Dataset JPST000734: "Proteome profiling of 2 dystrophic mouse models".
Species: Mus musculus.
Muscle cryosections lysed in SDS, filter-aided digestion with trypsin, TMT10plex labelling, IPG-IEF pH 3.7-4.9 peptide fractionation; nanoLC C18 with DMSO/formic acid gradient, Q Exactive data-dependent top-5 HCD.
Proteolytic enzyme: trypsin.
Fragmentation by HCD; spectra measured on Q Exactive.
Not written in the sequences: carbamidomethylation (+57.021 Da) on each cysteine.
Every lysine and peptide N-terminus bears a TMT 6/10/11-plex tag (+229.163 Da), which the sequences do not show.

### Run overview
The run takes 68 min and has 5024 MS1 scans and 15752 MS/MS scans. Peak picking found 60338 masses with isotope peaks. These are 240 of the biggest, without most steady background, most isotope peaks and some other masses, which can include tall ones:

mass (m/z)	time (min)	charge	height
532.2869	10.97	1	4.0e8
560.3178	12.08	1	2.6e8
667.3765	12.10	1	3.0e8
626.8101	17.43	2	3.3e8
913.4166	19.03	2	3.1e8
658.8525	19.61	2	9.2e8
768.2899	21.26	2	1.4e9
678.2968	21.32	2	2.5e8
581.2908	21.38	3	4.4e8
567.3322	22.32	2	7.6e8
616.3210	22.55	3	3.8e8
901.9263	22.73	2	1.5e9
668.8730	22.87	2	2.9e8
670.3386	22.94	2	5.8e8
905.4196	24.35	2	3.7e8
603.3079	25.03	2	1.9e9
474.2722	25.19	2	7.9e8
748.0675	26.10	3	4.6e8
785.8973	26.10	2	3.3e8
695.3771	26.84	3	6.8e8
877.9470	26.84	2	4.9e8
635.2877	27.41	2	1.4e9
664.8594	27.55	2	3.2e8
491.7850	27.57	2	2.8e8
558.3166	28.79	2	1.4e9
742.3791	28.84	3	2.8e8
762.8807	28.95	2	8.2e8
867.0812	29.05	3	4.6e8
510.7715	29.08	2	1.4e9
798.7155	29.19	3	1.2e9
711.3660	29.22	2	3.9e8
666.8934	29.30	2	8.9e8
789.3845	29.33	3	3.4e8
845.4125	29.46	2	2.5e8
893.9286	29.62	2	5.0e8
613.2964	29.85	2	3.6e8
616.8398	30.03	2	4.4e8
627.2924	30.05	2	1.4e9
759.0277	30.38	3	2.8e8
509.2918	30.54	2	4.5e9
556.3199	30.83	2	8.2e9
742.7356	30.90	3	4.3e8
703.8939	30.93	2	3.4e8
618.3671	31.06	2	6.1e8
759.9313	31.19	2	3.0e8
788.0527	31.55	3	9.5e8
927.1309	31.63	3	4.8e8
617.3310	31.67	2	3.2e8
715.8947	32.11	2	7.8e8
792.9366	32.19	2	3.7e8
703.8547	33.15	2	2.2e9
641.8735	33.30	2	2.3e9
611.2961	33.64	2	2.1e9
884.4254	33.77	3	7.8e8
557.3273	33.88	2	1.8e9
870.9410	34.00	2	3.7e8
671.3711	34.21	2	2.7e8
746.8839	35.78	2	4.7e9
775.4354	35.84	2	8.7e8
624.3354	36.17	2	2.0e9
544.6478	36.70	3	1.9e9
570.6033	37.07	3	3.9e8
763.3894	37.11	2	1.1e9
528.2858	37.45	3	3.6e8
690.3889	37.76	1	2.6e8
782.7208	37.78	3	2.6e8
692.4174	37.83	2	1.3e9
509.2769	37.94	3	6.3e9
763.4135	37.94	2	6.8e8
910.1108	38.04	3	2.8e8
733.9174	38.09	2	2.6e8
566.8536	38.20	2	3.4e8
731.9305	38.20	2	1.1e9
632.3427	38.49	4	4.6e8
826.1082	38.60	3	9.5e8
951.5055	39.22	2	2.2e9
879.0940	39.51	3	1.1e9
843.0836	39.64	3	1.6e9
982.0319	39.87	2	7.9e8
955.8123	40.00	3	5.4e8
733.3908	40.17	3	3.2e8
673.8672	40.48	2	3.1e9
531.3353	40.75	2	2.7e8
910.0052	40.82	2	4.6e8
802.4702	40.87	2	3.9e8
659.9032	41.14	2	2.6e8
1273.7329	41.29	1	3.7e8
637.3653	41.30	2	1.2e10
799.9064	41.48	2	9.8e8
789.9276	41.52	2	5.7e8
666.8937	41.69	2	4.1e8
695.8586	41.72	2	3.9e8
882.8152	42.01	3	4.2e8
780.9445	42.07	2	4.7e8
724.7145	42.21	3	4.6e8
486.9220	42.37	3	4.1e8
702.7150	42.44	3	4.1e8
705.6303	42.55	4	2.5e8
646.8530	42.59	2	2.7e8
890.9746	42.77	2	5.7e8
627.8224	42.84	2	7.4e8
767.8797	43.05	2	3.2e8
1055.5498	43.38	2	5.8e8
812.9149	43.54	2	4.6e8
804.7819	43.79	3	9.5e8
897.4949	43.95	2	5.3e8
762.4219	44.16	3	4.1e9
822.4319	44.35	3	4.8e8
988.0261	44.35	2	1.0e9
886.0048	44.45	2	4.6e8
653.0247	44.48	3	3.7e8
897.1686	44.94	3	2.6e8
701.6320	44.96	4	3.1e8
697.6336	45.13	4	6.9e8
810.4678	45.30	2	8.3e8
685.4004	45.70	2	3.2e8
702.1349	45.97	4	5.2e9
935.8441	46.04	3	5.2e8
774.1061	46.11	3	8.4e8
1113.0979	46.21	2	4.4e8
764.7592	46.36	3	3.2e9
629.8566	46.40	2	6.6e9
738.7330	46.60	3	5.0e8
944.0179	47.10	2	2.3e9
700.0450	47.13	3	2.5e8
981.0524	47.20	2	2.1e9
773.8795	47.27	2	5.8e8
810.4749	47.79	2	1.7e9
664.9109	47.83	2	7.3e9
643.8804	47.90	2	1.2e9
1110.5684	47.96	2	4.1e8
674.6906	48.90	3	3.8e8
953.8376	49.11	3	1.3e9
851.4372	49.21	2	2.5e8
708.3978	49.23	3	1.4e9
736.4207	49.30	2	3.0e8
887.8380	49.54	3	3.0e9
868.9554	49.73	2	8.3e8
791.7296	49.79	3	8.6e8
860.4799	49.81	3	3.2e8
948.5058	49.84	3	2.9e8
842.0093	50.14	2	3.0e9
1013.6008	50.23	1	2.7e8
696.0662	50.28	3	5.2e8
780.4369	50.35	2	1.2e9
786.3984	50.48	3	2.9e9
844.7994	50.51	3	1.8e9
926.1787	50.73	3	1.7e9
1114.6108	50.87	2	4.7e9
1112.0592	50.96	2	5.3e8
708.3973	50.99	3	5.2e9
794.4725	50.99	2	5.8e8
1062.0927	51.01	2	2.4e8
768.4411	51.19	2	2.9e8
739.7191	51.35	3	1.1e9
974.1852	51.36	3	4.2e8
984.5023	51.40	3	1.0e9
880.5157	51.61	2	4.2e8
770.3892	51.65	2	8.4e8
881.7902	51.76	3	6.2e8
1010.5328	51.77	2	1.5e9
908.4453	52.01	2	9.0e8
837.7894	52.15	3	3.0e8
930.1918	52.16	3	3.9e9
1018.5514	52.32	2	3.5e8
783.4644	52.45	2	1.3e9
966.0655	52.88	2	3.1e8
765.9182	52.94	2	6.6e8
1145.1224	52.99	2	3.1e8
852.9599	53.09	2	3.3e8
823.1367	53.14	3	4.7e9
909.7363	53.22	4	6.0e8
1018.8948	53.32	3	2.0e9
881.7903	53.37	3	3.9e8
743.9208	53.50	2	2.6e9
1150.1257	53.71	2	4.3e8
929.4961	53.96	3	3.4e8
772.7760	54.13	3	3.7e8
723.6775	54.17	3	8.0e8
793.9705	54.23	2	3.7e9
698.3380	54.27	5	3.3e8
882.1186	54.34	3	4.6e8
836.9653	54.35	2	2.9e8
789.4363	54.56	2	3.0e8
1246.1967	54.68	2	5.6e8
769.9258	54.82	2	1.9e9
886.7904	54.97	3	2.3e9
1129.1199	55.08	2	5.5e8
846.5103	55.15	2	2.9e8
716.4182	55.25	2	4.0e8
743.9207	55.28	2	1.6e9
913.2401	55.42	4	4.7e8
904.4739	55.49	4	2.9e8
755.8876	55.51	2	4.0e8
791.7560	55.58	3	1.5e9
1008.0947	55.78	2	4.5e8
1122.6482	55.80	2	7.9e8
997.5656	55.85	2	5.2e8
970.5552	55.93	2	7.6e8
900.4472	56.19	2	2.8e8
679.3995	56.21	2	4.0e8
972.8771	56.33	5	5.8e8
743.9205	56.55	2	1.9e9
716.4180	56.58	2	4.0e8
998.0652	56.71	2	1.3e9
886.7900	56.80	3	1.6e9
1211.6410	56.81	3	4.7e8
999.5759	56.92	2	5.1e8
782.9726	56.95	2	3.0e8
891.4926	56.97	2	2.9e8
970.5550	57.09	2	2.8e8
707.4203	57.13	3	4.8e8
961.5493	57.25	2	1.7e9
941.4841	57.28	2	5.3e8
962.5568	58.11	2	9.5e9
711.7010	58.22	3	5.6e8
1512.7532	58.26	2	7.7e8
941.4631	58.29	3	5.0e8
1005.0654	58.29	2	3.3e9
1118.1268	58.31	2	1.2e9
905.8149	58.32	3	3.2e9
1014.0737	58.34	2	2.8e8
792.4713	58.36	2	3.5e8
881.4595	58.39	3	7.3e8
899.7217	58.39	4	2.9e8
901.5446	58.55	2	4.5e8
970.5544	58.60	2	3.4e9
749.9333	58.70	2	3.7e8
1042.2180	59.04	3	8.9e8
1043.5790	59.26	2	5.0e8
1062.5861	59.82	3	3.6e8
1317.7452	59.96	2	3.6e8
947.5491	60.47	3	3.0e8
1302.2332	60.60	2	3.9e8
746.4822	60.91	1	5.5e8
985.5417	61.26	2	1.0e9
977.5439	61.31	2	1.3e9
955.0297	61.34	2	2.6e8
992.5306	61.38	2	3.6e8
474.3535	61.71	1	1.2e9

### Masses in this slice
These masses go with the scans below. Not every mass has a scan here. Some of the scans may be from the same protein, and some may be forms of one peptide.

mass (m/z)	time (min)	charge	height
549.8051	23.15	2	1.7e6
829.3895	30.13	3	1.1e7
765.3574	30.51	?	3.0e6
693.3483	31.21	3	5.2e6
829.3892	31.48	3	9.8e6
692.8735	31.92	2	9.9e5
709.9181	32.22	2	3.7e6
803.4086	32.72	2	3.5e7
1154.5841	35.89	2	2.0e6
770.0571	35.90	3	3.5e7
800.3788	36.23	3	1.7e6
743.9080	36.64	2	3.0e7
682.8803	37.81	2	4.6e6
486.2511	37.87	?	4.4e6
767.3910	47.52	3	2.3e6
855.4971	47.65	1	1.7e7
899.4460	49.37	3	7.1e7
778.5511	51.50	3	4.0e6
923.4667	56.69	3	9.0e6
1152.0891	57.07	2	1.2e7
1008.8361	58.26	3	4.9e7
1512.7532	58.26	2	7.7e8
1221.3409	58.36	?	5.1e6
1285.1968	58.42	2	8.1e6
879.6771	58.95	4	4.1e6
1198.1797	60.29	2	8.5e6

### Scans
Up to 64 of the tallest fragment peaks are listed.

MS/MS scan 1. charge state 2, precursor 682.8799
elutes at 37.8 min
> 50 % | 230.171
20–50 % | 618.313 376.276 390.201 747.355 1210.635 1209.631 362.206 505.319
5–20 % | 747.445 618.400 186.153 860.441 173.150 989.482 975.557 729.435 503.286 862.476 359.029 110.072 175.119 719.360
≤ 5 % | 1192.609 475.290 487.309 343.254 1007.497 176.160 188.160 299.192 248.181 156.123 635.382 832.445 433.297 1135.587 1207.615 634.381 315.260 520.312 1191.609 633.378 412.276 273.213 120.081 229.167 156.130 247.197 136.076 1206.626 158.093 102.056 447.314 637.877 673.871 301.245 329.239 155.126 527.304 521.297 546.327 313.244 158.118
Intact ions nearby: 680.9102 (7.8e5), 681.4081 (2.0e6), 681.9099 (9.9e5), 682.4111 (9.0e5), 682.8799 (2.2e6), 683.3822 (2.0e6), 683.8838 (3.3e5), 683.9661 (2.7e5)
Assigned peaks: y1 +K 376.276, y2 +E 505.319, y3 +I 618.400, y4 +E 747.445, y5 +D 862.476, y6 +L 975.557, b1 +C 390.201, b2 +L 503.286, b3 +D 618.313, b4 +E 747.355, b5 +I 860.441, b6 +E 989.482, y2-H2O 487.309, y4-H2O 729.435, a1 362.206, a2 475.290, a4 719.360, a5 832.445, prec-H2O 2+ 673.871, imm(E) 102.056, tag ion 230.171
Peptide call: CLDEIEK
Posterior probability: 0.99

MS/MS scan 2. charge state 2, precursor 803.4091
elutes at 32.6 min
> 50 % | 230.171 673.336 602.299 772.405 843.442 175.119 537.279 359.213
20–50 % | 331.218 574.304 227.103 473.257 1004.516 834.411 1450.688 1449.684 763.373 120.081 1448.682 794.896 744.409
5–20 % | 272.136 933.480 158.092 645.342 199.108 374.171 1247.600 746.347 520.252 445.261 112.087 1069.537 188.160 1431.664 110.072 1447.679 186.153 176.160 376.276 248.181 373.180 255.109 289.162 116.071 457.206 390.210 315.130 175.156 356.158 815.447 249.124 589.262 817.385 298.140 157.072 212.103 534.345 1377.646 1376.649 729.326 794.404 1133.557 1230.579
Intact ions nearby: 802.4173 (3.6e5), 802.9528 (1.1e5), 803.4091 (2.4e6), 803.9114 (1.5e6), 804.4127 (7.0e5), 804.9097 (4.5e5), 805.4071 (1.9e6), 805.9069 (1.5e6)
Assigned peaks: y1 +R 175.119, y2 +N 289.162, y3 +T 390.210, y4 +F 537.279, y6 +PE 763.373, y7 +A 834.411, y8 +V 933.480, y9 +A 1004.516, y10 +E 1133.557, y11 +N 1247.600, b1 +E 359.213, b2 +N 473.257, b3 +E 602.299, b4 +A 673.336, b5 +V 772.405, b6 +A 843.442, b8 +PE 1069.537, y1-NH3 158.092, y2-NH3 272.136, y3-NH3 373.180, y4-NH3 520.252, y6-NH3 746.347, y7-NH3 817.385, y11-NH3 1230.579, a1 331.218, a2 445.261, a3 574.304, a4 645.342, a5 744.409, a6 815.447, prec-H2O 2+ 794.404, prec-NH3 2+ 794.896, int. PE-CO 199.108, int. PE 227.103, int. FT 249.124, int. APE 298.140, int. NEA 315.130, int. PEF-H2O 356.158, int. PEF 374.171, int. PEFTN 589.262, imm(R-NH3) 112.087, imm(F) 120.081, tag ion 230.171
Peptide call: ENEAVAPEFTNR
Posterior probability: 0.99

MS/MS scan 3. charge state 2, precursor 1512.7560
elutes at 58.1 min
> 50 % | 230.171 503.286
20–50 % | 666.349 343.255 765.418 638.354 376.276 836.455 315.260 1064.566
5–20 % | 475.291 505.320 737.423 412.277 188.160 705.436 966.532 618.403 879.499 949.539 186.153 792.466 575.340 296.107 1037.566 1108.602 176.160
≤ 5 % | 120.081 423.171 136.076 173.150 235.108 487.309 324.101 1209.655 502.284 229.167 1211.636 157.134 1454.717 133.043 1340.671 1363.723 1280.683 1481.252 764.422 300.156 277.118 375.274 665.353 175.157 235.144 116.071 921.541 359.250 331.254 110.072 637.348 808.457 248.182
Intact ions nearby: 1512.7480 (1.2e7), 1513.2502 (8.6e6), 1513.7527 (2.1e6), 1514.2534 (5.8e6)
Assigned peaks: y1 +K 376.276, y2 +E 505.320, y3 +L 618.403, y4 +S 705.436, y5 +S 792.466, y6 +S 879.499, y7 +S 966.532, y8 +A 1037.566, y9 +A 1108.602, y10 +T 1209.655, y11 +A 1280.683, b1 +L 343.255, b2 +C 503.286, b3 +Y 666.349, b4 +V 765.418, b5 +A 836.455, b6 +L 949.539, b7 +D 1064.566, b8 +F 1211.636, b9 +E 1340.671, y1-NH3 359.250, y2-H2O 487.309, y12-CH4SO 1363.723, a1 315.260, a2 475.291, a3 638.354, a4 737.423, a5 808.457, a6 921.541, int. FE 277.118, int. CY-CO 296.107, int. ALD 300.156, int. CY 324.101, int. CYV 423.171, imm(F) 120.081, imm(C(cam)) 133.043, imm(Y) 136.076, tag ion 230.171
Peptide call: LCYVALDFEQEM[Oxidation]ATAASSSSLEK
Posterior probability: 0.99

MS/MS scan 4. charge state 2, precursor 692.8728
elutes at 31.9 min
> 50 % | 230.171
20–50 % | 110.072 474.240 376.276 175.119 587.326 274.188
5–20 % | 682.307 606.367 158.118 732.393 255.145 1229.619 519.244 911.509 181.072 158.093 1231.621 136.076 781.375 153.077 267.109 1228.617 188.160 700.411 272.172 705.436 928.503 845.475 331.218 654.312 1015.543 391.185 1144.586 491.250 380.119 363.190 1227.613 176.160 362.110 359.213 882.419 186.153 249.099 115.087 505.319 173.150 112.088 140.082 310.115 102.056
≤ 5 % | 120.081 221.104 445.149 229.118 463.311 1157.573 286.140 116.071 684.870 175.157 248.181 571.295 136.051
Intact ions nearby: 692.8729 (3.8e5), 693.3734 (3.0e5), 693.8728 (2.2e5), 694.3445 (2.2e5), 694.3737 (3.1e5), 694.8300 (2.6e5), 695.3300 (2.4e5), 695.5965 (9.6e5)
Assigned peaks: y1 +R 175.119, y2 +P 272.172, y5 +NGQ 571.295, y8 +LLN 911.509, b1 +E 359.213, b2 +D 474.240, b3 +L 587.326, b4 +L 700.411, b6 +NN 928.503, y1-NH3 158.093, y2-NH3 255.145, a1 331.218, imm(E) 102.056, imm(R-NH3) 112.088, tag ion 230.171
Peptide call: EDLLNNGQPR
Posterior probability: 0.99

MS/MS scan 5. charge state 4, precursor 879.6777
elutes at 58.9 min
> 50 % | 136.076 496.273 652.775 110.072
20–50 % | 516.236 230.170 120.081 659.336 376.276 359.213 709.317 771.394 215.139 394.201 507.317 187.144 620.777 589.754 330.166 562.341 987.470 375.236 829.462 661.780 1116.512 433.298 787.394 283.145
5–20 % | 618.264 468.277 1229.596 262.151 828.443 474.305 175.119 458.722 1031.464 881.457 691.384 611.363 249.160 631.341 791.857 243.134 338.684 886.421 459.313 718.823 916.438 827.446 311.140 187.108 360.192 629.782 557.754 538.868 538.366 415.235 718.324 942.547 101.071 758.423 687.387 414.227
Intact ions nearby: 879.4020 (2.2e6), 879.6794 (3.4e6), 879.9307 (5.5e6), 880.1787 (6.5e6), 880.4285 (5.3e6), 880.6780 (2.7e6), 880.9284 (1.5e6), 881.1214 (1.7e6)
Assigned peaks: y1 +R 175.119, y2 +S 262.151, y3 +L 375.236, y4 +V 474.305, y5 +H 611.363, y6 +C 771.394, y7 +D 886.421, y8 +T 987.470, y9 +E 1116.512, y10 +L 1229.596, b1 +E 359.213, b2 +H 496.273, b3 +Y 659.336, b4 +Q 787.394, b4 2+ 394.201, b5 +E 916.438, b5 2+ 458.722, b6 +D 1031.464, b6 2+ 516.236, b7 2+ +M[Oxidation] 589.754, b8 2+ +G 618.264, b9 2+ +S 661.780, b10 2+ +L 718.324, b11 2+ +F 791.857, b9-H2O 2+ 652.775, b10-H2O 2+ 709.317, a2 468.277, a3 631.341, int. LT-CO 187.144, int. LT 215.139, int. LE 243.134, int. FY-CO 283.145, int. FY 311.140, int. TLD 330.166, imm(Q) 101.071, imm(H) 110.072, imm(F) 120.081, imm(Y) 136.076, tag ion 230.170, b10 2+ M+1 718.823
Peptide call: EHYQEDM[Oxidation]GSLFYLTLDVLETDCHVLSR
Posterior probability: 0.99

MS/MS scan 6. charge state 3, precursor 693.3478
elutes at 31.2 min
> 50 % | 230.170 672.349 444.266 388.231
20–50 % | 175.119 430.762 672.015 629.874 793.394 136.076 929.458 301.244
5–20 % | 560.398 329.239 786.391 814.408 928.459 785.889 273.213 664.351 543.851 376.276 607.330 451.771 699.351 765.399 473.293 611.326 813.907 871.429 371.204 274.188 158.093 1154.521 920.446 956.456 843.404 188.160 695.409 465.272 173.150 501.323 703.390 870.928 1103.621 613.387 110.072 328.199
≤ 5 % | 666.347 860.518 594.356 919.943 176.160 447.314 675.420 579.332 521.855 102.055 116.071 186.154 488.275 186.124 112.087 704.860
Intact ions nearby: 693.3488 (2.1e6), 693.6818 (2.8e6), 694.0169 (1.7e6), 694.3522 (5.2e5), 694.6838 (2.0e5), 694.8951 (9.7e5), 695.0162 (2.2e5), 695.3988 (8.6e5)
Assigned peaks: y1 +R 175.119, y2 +V 274.188, y3 +N 388.231, y5 +KN[Deamidated] 860.518, y5 2+ 430.762, y6 2+ +D 488.275, b1 +V 329.239, b2 +D 444.266, b3 +Y 607.330, b4 +G 664.351, b5 +E 793.394, b6 +Y 956.456, y1-NH3 158.093, y3-NH3 371.204, b8-CH4SO 1154.521, a1 301.244, a3 579.332, a5 765.399, a6 928.459, prec-CH4SO 3+ 672.015, imm(E) 102.055, imm(R-NH3) 112.087, imm(Y) 136.076, tag ion 230.170, prec-CH4SO 3+ M+1 672.349
Peptide call: VDYGEYM[Oxidation]DKN[Deamidated]NVR
Posterior probability: 0.99

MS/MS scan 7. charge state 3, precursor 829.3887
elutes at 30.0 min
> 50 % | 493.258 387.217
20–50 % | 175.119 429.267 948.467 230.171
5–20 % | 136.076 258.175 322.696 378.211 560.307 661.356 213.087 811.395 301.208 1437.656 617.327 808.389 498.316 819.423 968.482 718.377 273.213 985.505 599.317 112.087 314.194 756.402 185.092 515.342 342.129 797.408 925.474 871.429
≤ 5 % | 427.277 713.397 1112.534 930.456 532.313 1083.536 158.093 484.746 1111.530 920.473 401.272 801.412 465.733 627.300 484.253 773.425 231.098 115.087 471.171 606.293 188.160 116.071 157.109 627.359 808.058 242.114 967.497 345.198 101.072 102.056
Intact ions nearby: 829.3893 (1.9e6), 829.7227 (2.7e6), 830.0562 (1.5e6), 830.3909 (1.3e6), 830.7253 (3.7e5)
Assigned peaks: y1 +R 175.119, y4 +ALR 515.342, y4 2+ 258.175, y5 2+ +E 322.696, y6 +E 773.425, y6 2+ 387.217, y8 +PD 985.505, y8 2+ 493.258, b1 +A 301.208, b2 +Q 429.267, b3 +M 560.307, b4 +T 661.356, b5 +G 718.377, b6 +T 819.423, b7 +E 948.467, b8 +Y 1111.530, y1-H2O 157.109, y1-NH3 158.093, y2-NH3 314.194, y3-NH3 427.277, y4-NH3 498.316, y5-NH3 627.359, y6-NH3 756.402, y6-H2O 2+ 378.211, y7-NH3 871.429, y8-H2O 967.497, y8-NH3 968.482, y8-H2O 2+ 484.253, y8-NH3 2+ 484.746, y10-NH3 2+ 606.293, b6-H2O 801.412, b7-H2O 930.456, b11-CH4SO 1437.656, a1 273.213, a2 401.272, a3 532.313, a7 920.473, a8 1083.536, prec-CH4SO 3+ 808.058, int. DP-CO 185.092, int. DP 213.087, int. TE 231.098, int. PDE 342.129, int. PDEE 471.171, imm(Q) 101.072, imm(E) 102.056, imm(R-NH3) 112.087, imm(Y) 136.076, tag ion 230.171, prec-CH4SO 3+ M+1 808.389, b8 M+1 1112.534
Peptide call: AQMTGTEYM[Oxidation]QDPDEEALRR
Posterior probability: 0.99

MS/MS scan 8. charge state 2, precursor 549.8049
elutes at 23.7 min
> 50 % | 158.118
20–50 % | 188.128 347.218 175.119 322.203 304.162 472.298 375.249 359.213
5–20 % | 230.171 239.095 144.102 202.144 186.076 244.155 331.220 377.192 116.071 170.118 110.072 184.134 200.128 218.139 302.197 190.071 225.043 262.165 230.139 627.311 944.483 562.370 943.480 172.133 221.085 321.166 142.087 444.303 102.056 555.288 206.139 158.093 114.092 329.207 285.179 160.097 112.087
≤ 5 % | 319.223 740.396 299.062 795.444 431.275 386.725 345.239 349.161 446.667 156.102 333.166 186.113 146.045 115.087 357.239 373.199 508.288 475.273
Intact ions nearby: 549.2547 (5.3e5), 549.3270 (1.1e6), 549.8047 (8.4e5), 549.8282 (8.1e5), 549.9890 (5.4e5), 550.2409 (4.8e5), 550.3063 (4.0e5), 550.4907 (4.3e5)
Assigned peaks: y1 +R 175.119, y2 +E 304.162, y5 +PPE 627.311, y6 +L 740.396, b1 +E 359.213, b2 +L 472.298, b5 +PPE 795.444, y1-NH3 158.093, a1 331.220, a2 444.303, imm(E) 102.056, imm(R-NH3) 112.087, tag ion 230.171
Peptide call: ELPPEER
Posterior probability: 0.85

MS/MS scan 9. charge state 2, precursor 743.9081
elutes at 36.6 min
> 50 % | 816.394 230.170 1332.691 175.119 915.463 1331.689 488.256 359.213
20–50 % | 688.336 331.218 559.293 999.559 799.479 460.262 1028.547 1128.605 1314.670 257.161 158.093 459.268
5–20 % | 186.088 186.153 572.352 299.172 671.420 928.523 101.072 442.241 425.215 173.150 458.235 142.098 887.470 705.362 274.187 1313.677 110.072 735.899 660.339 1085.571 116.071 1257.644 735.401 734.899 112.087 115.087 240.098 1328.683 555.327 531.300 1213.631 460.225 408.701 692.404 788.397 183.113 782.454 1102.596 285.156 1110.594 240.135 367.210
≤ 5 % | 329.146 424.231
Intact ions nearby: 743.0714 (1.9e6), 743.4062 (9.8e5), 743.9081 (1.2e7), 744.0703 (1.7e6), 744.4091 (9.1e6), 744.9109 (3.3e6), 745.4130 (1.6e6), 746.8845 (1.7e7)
Assigned peaks: y1 +R 175.119, y2 +V 274.187, y4 +GQ 459.268, y5 +I 572.352, y6 +V 671.420, y7 +Q 799.479, y8 +E 928.523, y9 +A 999.559, y10 +E 1128.605, b1 +E 359.213, b2 +E 488.256, b3 +A 559.293, b4 +E 688.336, b5 +Q 816.394, b6 +V 915.463, b7 +I 1028.547, b8 +G 1085.571, b9 +Q 1213.631, y1-NH3 158.093, y2-NH3 257.161, y4-NH3 442.241, y5-NH3 555.327, y7-NH3 782.454, y10-H2O 1110.594, a1 331.218, a2 460.262, a3 531.300, a4 660.339, a5 788.397, a6 887.470, prec-H2O 2+ 734.899, prec-NH3 2+ 735.401, int. GQ 186.088, int. GQV 285.156, int. IGQ 299.172, int. AEQ 329.146, imm(Q) 101.072, imm(R-NH3) 112.087, tag ion 230.170, prec-NH3 2+ M+1 735.899
Peptide call: EEAEQVIGQVR
Posterior probability: 0.99

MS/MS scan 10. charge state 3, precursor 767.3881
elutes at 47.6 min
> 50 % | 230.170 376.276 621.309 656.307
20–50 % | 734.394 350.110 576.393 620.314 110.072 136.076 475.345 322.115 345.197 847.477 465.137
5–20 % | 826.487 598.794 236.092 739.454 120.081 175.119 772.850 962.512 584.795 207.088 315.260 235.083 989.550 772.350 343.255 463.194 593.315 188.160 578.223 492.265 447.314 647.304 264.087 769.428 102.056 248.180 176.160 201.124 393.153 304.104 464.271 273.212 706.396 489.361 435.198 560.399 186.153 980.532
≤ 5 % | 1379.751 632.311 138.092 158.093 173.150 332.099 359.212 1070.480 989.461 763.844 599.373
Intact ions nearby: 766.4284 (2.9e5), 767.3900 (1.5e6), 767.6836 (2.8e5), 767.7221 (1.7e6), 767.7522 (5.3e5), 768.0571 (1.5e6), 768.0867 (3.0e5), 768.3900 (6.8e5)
Assigned peaks: y1 +K 376.276, y2 +V 475.345, y3 +T 576.393, y4 +Y 739.454, y5 +S 826.487, y6 +Y 989.550, b1 +D 345.197, b2 +F 492.265, b3 +E 621.309, b4 +I 734.394, b5 +I 847.477, b6 +D 962.512, b8 2+ +N[Ammonia-loss]H 598.794, b9 2+ +D 656.307, b9-H2O 2+ 647.304, b11-H2O 2+ 772.350, a2 464.271, a3 593.315, a4 706.396, int. TV 201.124, int. N[Ammonia-loss]H-CO 207.088, int. N[Ammonia-loss]H 235.083, int. DN[Ammonia-loss]H 350.110, int. IDN[Ammonia-loss]H 463.194, int. DN[Ammonia-loss]HD 465.137, imm(E) 102.056, imm(H) 110.072, imm(F) 120.081, imm(Y) 136.076, tag ion 230.170, b11-H2O 2+ M+1 772.850
Peptide call: DFEIIDN[Ammonia-loss]HDYSYTVK
Posterior probability: 0.75

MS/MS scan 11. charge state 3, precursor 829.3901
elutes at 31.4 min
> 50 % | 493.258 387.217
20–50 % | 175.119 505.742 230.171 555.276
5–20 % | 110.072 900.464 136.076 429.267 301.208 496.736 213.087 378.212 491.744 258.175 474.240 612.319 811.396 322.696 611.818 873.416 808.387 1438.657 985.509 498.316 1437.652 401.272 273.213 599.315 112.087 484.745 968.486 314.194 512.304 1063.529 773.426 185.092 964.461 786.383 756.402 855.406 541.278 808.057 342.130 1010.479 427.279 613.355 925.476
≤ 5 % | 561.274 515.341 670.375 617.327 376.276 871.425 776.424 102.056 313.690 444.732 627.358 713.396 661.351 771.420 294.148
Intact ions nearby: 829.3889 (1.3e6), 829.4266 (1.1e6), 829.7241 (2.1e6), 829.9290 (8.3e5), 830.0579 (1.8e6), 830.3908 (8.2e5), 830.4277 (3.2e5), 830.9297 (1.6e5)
The same precursor as scan 7. A modification may sit on another residue here, which would move the fragments between the two sites. The peaks in common include scan 7's y1, y4, y4 2+, y5 2+, y6, y6 2+, y8 and y8 2+.
Assigned peaks: y1 +R 175.119, y4 +ALR 515.341, y4 2+ 258.175, y5 2+ +E 322.696, y6 +E 773.426, y6 2+ 387.217, y7 2+ +D 444.732, y8 +P 985.509, y8 2+ 493.258, b1 +A 301.208, b2 +Q 429.267, b7 964.461, y2-NH3 314.194, y3-NH3 427.279, y4-NH3 498.316, y5-NH3 627.358, y5-H2O 2+ 313.690, y6-NH3 756.402, y6-H2O 2+ 378.212, y7-NH3 871.425, y8-NH3 968.486, y8-NH3 2+ 484.745, b3-CH4SO 512.304, b4-CH4SO 613.355, b5-CH4SO 670.375, b6-CH4SO 771.420, b7-CH4SO 900.464, b8-CH4SO 1063.529, b11-CH4SO 1437.652, a1 273.213, a2 401.272, prec-CH4SO 3+ 808.057, int. DP-CO 185.092, int. DP 213.087, int. PDE 342.130, imm(E) 102.056, imm(R-NH3) 112.087, imm(Y) 136.076, tag ion 230.171, prec-CH4SO 3+ M+1 808.387, b11-CH4SO M+1 1438.657
Peptide call: AQM[Oxidation]TGTEYMQDPDEEALRR
Posterior probability: 0.75
Not ruled out: AQMTGTEYM[Oxidation]QDPDEEALRR, probability 0.25

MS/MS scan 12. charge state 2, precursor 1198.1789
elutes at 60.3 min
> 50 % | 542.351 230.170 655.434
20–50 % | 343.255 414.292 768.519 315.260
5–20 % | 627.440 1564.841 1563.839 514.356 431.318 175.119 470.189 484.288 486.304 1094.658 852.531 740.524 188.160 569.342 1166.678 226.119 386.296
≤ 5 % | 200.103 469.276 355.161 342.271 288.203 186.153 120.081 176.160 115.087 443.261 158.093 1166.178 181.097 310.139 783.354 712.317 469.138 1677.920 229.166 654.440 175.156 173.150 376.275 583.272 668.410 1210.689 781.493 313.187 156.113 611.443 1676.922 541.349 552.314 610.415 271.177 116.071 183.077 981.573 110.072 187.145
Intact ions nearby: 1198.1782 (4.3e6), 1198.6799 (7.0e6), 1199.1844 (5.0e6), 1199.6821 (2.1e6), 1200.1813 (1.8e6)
Assigned peaks: y1 +R 175.119, y2 +L 288.203, y4 +PT 486.304, b1 +I 343.255, b2 +A 414.292, b3 +Q 542.351, b4 +L 655.434, b5 +L 768.519, y1-NH3 158.093, y2-NH3 271.177, y4-NH3 469.276, y5-CH4SO 569.342, y6-CH4SO 668.410, y7-CH4SO 781.493, y8-CH4SO 852.531, y9-CH4SO 981.573, y10-CH4SO 1094.658, y14-CH4SO 1563.839, y15-CH4SO 1676.922, a1 315.260, a2 386.296, a3 514.356, a4 627.440, a5 740.524, prec-CH4SO 2+ 1166.178, int. AQ 200.103, int. PQ 226.119, int. AQL 313.187, int. PQE 355.161, int. PQED 470.189, int. PQEDL 583.272, int. PQEDLE 712.317, tag ion 230.170, prec-CH4SO 2+ M+1 1166.678, y14-CH4SO M+1 1564.841, y15-CH4SO M+1 1677.920
Peptide call: IAQLLPQEDLEALVM[Oxidation]PTLR
Posterior probability: 0.85
Not ruled out: IAQLLP[Oxidation]QEDLEALVMPTLR, probability 0.05

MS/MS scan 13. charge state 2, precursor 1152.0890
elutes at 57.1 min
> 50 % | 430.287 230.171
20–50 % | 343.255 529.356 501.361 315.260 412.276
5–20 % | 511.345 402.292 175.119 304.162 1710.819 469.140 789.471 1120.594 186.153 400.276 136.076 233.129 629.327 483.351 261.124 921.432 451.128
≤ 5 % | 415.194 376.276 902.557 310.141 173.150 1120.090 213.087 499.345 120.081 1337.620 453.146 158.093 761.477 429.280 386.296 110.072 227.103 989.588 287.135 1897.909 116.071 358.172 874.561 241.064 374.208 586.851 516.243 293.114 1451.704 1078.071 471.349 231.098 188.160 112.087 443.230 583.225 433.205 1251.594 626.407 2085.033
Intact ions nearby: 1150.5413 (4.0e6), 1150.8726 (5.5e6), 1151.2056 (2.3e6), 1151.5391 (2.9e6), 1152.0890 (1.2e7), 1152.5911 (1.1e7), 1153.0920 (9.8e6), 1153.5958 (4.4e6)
Assigned peaks: y1 +R 175.119, y2 +E 304.162, y3 +E 433.205, b1 +L 343.255, b2 +S 430.287, b3 +V 529.356, b4 +P 626.407, b5 +Y 789.471, b6 +L 902.557, b7 +S 989.588, y1-NH3 158.093, y2-NH3 287.135, y3-H2O 415.194, y4-CH4SO 516.243, y5-CH4SO 629.327, y7-CH4SO 921.432, y11-CH4SO 1337.620, y14-CH4SO 1710.819, b2-H2O 412.276, b3-H2O 511.345, a1 315.260, a2 402.292, a3 501.361, a5 761.477, a6 874.561, prec-CH4SO 2+ 1120.090, int. TE-H2O 213.087, int. TE 231.098, int. PY-CO 233.129, int. PY 261.124, int. EY 293.114, int. PYL 374.208, imm(R-NH3) 112.087, imm(Y) 136.076, tag ion 230.171, prec-CH4SO 2+ M+1 1120.594
Peptide call: LSVPYLSVTEYEIM[Oxidation]EER
Posterior probability: 0.99

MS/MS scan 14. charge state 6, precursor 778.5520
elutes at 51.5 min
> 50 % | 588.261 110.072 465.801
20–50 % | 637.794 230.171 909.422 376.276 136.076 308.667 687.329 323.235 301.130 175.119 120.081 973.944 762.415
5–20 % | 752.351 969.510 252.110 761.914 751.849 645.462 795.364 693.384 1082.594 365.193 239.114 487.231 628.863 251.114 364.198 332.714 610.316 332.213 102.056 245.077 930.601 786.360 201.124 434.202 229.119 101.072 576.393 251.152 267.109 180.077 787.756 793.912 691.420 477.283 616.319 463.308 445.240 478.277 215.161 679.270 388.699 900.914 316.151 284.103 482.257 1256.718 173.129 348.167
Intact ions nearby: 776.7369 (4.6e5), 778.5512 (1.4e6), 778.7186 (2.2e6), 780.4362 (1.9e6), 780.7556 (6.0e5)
Assigned peaks: y1 +R 175.119, y3 +KL 645.462, y3 2+ 323.235, y6 +LGD 930.601, y6 2+ 465.801, y11 2+ 793.912, b2 2+ +RD 251.152, b3 2+ +D 308.667, b6 2+ +NNE 487.231, b8 2+ +SD 588.261, b9 2+ +V 637.794, b10 2+ +V 687.329, b11 2+ +E 751.849, b12 2+ +S 795.364, b14 2+ +LD 909.422, b15 2+ +E 973.944, y9-CH4SO 1256.718, y11-CH4SO 2+ 761.914, b12-H2O 2+ 786.360, b14-NH3 2+ 900.914, int. SL-CO 173.129, int. SL 201.124, int. VE 229.119, int. HT 239.114, int. DE 245.077, int. HE 267.109, int. YH 301.130, int. VES 316.151, imm(Q) 101.072, imm(E) 102.056, imm(H) 110.072, imm(F) 120.081, imm(Y) 136.076, tag ion 230.171, b11 2+ M+1 752.351, y11-CH4SO 2+ M+1 762.415
Peptide call: RDDNNESDVVESLDEIYHTGTFAQIHEM[Oxidation]QDLGDKLR with an M+2 precursor
Posterior probability: 0.85

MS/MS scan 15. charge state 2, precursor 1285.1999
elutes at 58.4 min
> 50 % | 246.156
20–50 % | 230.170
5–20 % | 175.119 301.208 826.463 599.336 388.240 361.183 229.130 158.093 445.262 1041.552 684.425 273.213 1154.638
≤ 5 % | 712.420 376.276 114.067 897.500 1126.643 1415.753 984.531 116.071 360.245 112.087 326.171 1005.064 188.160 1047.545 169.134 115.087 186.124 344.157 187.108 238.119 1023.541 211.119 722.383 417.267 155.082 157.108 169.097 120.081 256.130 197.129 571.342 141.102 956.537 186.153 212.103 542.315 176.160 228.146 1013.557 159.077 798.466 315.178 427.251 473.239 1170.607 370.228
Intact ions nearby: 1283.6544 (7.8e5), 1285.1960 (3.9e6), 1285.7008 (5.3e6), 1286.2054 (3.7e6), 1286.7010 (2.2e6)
Assigned peaks: y1 +R 175.119, y2 +A 246.156, y3 +D 361.183, y6 +FTI 722.383, y9 +PVE 1047.545, y13 1415.753, b1 +A 301.208, b2 +S 388.240, b3 +G 445.262, b4 +P 542.315, b5 +G 599.336, b6 +L 712.420, b7 +N 826.463, b8 +A 897.500, b9 +S 984.531, b10 +G 1041.552, b11 +I 1154.638, y1-H2O 157.108, y1-NH3 158.093, y2-H2O 228.146, y2-NH3 229.130, y3-NH3 344.157, b2-H2O 370.228, b3-H2O 427.251, b10-H2O 1023.541, a1 273.213, a2 360.245, a3 417.267, a5 571.342, a6 684.425, a7 798.466, a9 956.537, a10 1013.557, a11 1126.643, int. PA-CO 141.102, int. GP 155.082, int. AS 159.077, int. PA 169.097, int. PV-CO 169.134, int. PV 197.129, int. GPG 212.103, int. PAS-H2O 238.119, int. PAS 256.130, int. PVE 326.171, int. PVEF 473.239, imm(R-NH3) 112.087, imm(F) 120.081, tag ion 230.170
Peptide call: ASGPGLNASGIPASLPVEFTIDAR
Posterior probability: 0.99

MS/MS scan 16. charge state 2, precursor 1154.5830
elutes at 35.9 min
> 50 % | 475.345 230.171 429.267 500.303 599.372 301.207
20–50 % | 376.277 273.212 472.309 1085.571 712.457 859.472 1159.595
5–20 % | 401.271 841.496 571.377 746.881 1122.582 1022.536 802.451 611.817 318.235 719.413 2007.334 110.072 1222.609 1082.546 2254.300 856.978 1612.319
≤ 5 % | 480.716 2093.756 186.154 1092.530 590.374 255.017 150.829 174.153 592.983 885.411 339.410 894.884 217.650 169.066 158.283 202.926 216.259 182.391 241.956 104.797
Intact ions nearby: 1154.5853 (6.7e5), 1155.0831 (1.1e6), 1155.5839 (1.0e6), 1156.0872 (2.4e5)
Assigned peaks: y1 +K 376.277, y2 +V 475.345, y3 +D 590.374, y4 +E 719.413, b1 +A 301.207, b2 +Q 429.267, b3 +A 500.303, b4 +V 599.372, b5 +L 712.457, b6 +E 841.496, b8 +ED 1085.571, b9 2+ +H 611.817, y5-CH4SO 802.451, y6-CH4SO 859.472, y7-CH4SO 1022.536, y8-CH4SO 1159.595, a1 273.212, a2 401.271, a3 472.309, a4 571.377, prec-CH4SO 2+ 1122.582, imm(H) 110.072, tag ion 230.171
Peptide call: AQAVLEEDHYGM[Oxidation]EDVK
Posterior probability: 0.99

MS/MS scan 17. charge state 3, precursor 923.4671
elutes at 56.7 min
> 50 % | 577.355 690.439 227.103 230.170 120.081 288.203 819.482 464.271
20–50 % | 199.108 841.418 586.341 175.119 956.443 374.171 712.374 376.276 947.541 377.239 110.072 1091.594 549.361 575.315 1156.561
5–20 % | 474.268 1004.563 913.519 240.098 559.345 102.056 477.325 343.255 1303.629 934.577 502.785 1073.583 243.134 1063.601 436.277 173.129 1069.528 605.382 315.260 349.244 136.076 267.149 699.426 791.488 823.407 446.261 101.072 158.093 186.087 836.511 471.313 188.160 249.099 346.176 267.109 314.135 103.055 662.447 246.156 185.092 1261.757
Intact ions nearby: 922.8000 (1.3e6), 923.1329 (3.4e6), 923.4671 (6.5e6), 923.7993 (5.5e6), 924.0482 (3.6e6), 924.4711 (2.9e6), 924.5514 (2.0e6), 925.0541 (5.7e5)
Assigned peaks: y1 +R 175.119, y2 +I 288.203, y4 +GE 474.268, y5 +T 575.315, y6 +H 712.374, y7 +E 841.418, y8 +D 956.443, y9 +I 1069.528, y10 +S 1156.561, y11 +F 1303.629, b1 +F 377.239, b2 +S 464.271, b3 +I 577.355, b4 +L 690.439, b5 +E 819.482, b6 +Q 947.541, b7 +G 1004.563, b8 +S 1091.594, y1-NH3 158.093, y7-H2O 823.407, b2-H2O 446.261, b3-H2O 559.345, b8-H2O 1073.583, a1 349.244, a2 436.277, a3 549.361, a4 662.447, a5 791.488, a8 1063.601, int. SP 185.092, int. QG 186.087, int. PE-CO 199.108, int. PE 227.103, int. LE 243.134, int. EH-H2O 249.099, int. EH 267.109, int. SPE 314.135, int. PEF 374.171, imm(Q) 101.072, imm(E) 102.056, imm(H) 110.072, imm(F) 120.081, tag ion 230.170
Peptide call: FSILEQGSPEFFSIDEHTGEIR with an M+1 precursor
Posterior probability: 0.99

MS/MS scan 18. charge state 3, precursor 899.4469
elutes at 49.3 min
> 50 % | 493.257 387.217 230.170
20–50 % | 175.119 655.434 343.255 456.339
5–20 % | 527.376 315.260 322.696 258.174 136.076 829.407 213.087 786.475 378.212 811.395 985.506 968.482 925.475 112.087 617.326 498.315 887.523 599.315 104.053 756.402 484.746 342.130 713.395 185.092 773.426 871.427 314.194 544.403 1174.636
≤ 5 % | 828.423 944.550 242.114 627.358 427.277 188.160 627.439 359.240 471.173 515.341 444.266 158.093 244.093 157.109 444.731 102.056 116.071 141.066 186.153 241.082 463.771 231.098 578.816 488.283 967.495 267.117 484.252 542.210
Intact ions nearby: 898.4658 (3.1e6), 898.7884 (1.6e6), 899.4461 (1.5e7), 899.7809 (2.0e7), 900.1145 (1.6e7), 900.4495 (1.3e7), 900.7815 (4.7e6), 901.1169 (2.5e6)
Compared with scan 7, this peptide measures about 210.17 Da heavier. Shared peaks include that scan's y1, y4, y4 2+, y5 2+, y6, y6 2+, y8 and y8 2+.
Assigned peaks: y1 +R 175.119, y4 +ALR 515.341, y4 2+ 258.174, y5 2+ +E 322.696, y6 +E 773.426, y6 2+ 387.217, y7 2+ +D 444.731, y8 +P 985.506, y8 2+ 493.257, b1 +I 343.255, b2 +L 456.339, b3 +A 527.376, b4 +Q 655.434, b5 +M 786.475, b6 +T 887.523, b7 +G 944.550, b9 +TE 1174.636, y1-H2O 157.109, y1-NH3 158.093, y2-NH3 314.194, y3-NH3 427.277, y4-NH3 498.315, y5-NH3 627.358, y6-NH3 756.402, y6-H2O 2+ 378.212, y7-NH3 871.427, y8-H2O 967.495, y8-NH3 968.482, y8-H2O 2+ 484.252, y8-NH3 2+ 484.746, a1 315.260, a4 627.439, int. DP-CO 185.092, int. DP 213.087, int. TE 231.098, int. QD 244.093, int. PDE 342.130, int. PDEE 471.173, int. PDEEA 542.210, imm(E) 102.056, imm(M) 104.053, imm(R-NH3) 112.087, imm(Y) 136.076, tag ion 230.170
Peptide call: ILAQMTGTEYMQDPDEEALRR
Posterior probability: 0.99

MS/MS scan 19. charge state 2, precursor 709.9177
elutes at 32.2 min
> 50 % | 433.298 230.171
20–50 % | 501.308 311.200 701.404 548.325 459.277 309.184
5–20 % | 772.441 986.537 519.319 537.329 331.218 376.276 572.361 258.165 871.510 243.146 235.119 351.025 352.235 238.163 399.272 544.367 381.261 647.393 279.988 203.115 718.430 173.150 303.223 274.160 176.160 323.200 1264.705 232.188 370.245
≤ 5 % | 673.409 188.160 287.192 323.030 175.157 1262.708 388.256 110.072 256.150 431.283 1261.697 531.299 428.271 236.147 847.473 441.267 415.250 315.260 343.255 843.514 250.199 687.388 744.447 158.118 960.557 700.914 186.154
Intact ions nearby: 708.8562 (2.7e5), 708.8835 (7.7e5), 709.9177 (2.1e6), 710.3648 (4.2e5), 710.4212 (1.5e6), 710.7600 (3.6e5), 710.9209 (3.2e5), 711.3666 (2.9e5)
Assigned peaks: y1 +K 376.276, y2 +G 433.298, y3 +N[Deamidated] 548.325, y4 +V 647.393, y5 +A 718.430, y6 +E 847.473, y7 +L 960.557, b1 +T 331.218, b2 +Q 459.277, b3 +L 572.361, b4 +E 701.404, b5 +A 772.441, b6 +V 871.510, b7 +N[Deamidated] 986.537, y3-NH3 531.299, b2-H2O 441.267, a1 303.223, a2 431.283, a3 544.367, a4 673.409, a5 744.447, a6 843.514, prec-H2O 2+ 700.914, tag ion 230.171
Peptide call: TQLEAVN[Deamidated]GK
Posterior probability: 0.99

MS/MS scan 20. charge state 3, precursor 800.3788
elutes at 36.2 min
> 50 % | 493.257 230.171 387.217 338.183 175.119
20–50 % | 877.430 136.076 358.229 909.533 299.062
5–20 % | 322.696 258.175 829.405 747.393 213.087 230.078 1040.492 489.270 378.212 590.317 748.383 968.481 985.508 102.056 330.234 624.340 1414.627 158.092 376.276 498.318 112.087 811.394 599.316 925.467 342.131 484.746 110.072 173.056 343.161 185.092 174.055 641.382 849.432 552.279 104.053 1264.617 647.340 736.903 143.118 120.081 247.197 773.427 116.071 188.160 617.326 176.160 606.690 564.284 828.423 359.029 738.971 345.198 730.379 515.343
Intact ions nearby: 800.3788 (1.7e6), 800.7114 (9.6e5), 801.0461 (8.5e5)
Compared with scan 18, the neutral mass is about 297.20 Da lighter. Shared peaks include that scan's y1, y4, y4 2+, y5 2+, y6, y6 2+, y8 and y8 2+. Shifted by that mass: that scan's b4 to 358.229 (b1 here), b5 to 489.270 (b2 here), b6 to 590.317 (b3 here), b7 to 647.340 (b4 here), b9 to 877.430 (b6 here).
Assigned peaks: y1 +R 175.119, y4 +ALR 515.343, y4 2+ 258.175, y5 2+ +E 322.696, y6 +E 773.427, y6 2+ 387.217, y8 +PD 985.508, y8 2+ 493.257, b1 +Q 358.229, b2 +M 489.270, b3 +T 590.317, b4 +G 647.340, b5 +T 748.383, b6 +E 877.430, b7 +Y 1040.492, b10 +MQD 1414.627, y1-NH3 158.092, y4-NH3 498.318, y6-H2O 2+ 378.212, y8-NH3 968.481, y8-NH3 2+ 484.746, b5-H2O 730.379, a1 330.234, a6 849.432, int. DP-CO 185.092, int. DP 213.087, int. PDE 342.131, imm(E) 102.056, imm(M) 104.053, imm(R-NH3) 112.087, imm(Y) 136.076, tag ion 230.171
Peptide call: QMTGTEYMQDPDEEALRR
Posterior probability: 0.99

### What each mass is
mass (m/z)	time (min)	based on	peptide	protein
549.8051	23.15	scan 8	ELPPEER	Dmd
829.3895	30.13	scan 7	AQMTGTEYM[Oxidation]QDPDEEALRR	Ldb3
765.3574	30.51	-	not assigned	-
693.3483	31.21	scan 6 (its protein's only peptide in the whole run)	VDYGEYM[Oxidation]DKN[Deamidated]NVR	Ssbp1 (rests on one peptide)
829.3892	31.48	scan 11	AQM[Oxidation]TGTEYMQDPDEEALRR (site uncertain)	Ldb3
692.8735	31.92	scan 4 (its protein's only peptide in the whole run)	EDLLNNGQPR	Palld (rests on one peptide)
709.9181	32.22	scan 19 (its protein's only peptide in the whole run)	TQLEAVN[Deamidated]GK	Hspa12b (rests on one peptide)
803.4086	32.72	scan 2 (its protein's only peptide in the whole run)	ENEAVAPEFTNR	Mrpl18 (rests on one peptide)
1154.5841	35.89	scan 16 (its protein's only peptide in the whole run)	AQAVLEEDHYGM[Oxidation]EDVK	Lonp1 (rests on one peptide)
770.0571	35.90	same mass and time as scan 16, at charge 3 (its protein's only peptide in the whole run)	AQAVLEEDHYGM[Oxidation]EDVK	Lonp1 (rests on one peptide)
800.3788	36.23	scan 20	QMTGTEYMQDPDEEALRR	Ldb3
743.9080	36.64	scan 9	EEAEQVIGQVR	Dmd
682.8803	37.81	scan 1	CLDEIEK	Dmd
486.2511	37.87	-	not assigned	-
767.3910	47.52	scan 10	DFEIIDN[Ammonia-loss]HDYSYTVK (uncertain)	Flnc, if the peptide is right
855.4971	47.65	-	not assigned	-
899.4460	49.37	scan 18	ILAQMTGTEYMQDPDEEALRR	Ldb3
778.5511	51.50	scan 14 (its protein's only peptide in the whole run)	RDDNNESDVVESLDEIYHTGTFAQIHEM[Oxidation]QDLGDKLR with an M+2 precursor	Lonp1 (rests on one peptide)
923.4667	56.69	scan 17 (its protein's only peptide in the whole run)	FSILEQGSPEFFSIDEHTGEIR with an M+1 precursor	Cdh15 (rests on one peptide)
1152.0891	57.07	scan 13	LSVPYLSVTEYEIM[Oxidation]EER	Dmd
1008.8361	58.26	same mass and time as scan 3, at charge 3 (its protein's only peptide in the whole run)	LCYVALDFEQEM[Oxidation]ATAASSSSLEK	Actg1 (or a close relative) (rests on one peptide)
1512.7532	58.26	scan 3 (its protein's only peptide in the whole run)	LCYVALDFEQEM[Oxidation]ATAASSSSLEK	Actg1 (or a close relative) (rests on one peptide)
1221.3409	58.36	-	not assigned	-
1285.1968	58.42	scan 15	ASGPGLNASGIPASLPVEFTIDAR	Flnc
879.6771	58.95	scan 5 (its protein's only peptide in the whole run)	EHYQEDM[Oxidation]GSLFYLTLDVLETDCHVLSR	Fetub (rests on one peptide)
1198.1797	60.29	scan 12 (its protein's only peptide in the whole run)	IAQLLPQEDLEALVM[Oxidation]PTLR (site uncertain)	Ppp2r1a (rests on one peptide)

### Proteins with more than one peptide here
- Scans 1, 8, 9 and 13: 4 peptides of Dystrophin (Dmd, P11531). These scans cover residues 964-980, 1894-1900, 2583-2593 and 2883-2889 of its 3678 residues.
- Scans 7, 11, 18 and 20: 3 peptides of LIM domain-binding protein 3 (Ldb3, Q9JKS4). These scans cover residues 274-294 of its 723 residues.
- Scans 14 and 16: 2 peptides of Lon protease homolog, mitochondrial (Lonp1, Q8CGK3). These scans cover residues 158-193 and 472-487 of its 949 residues.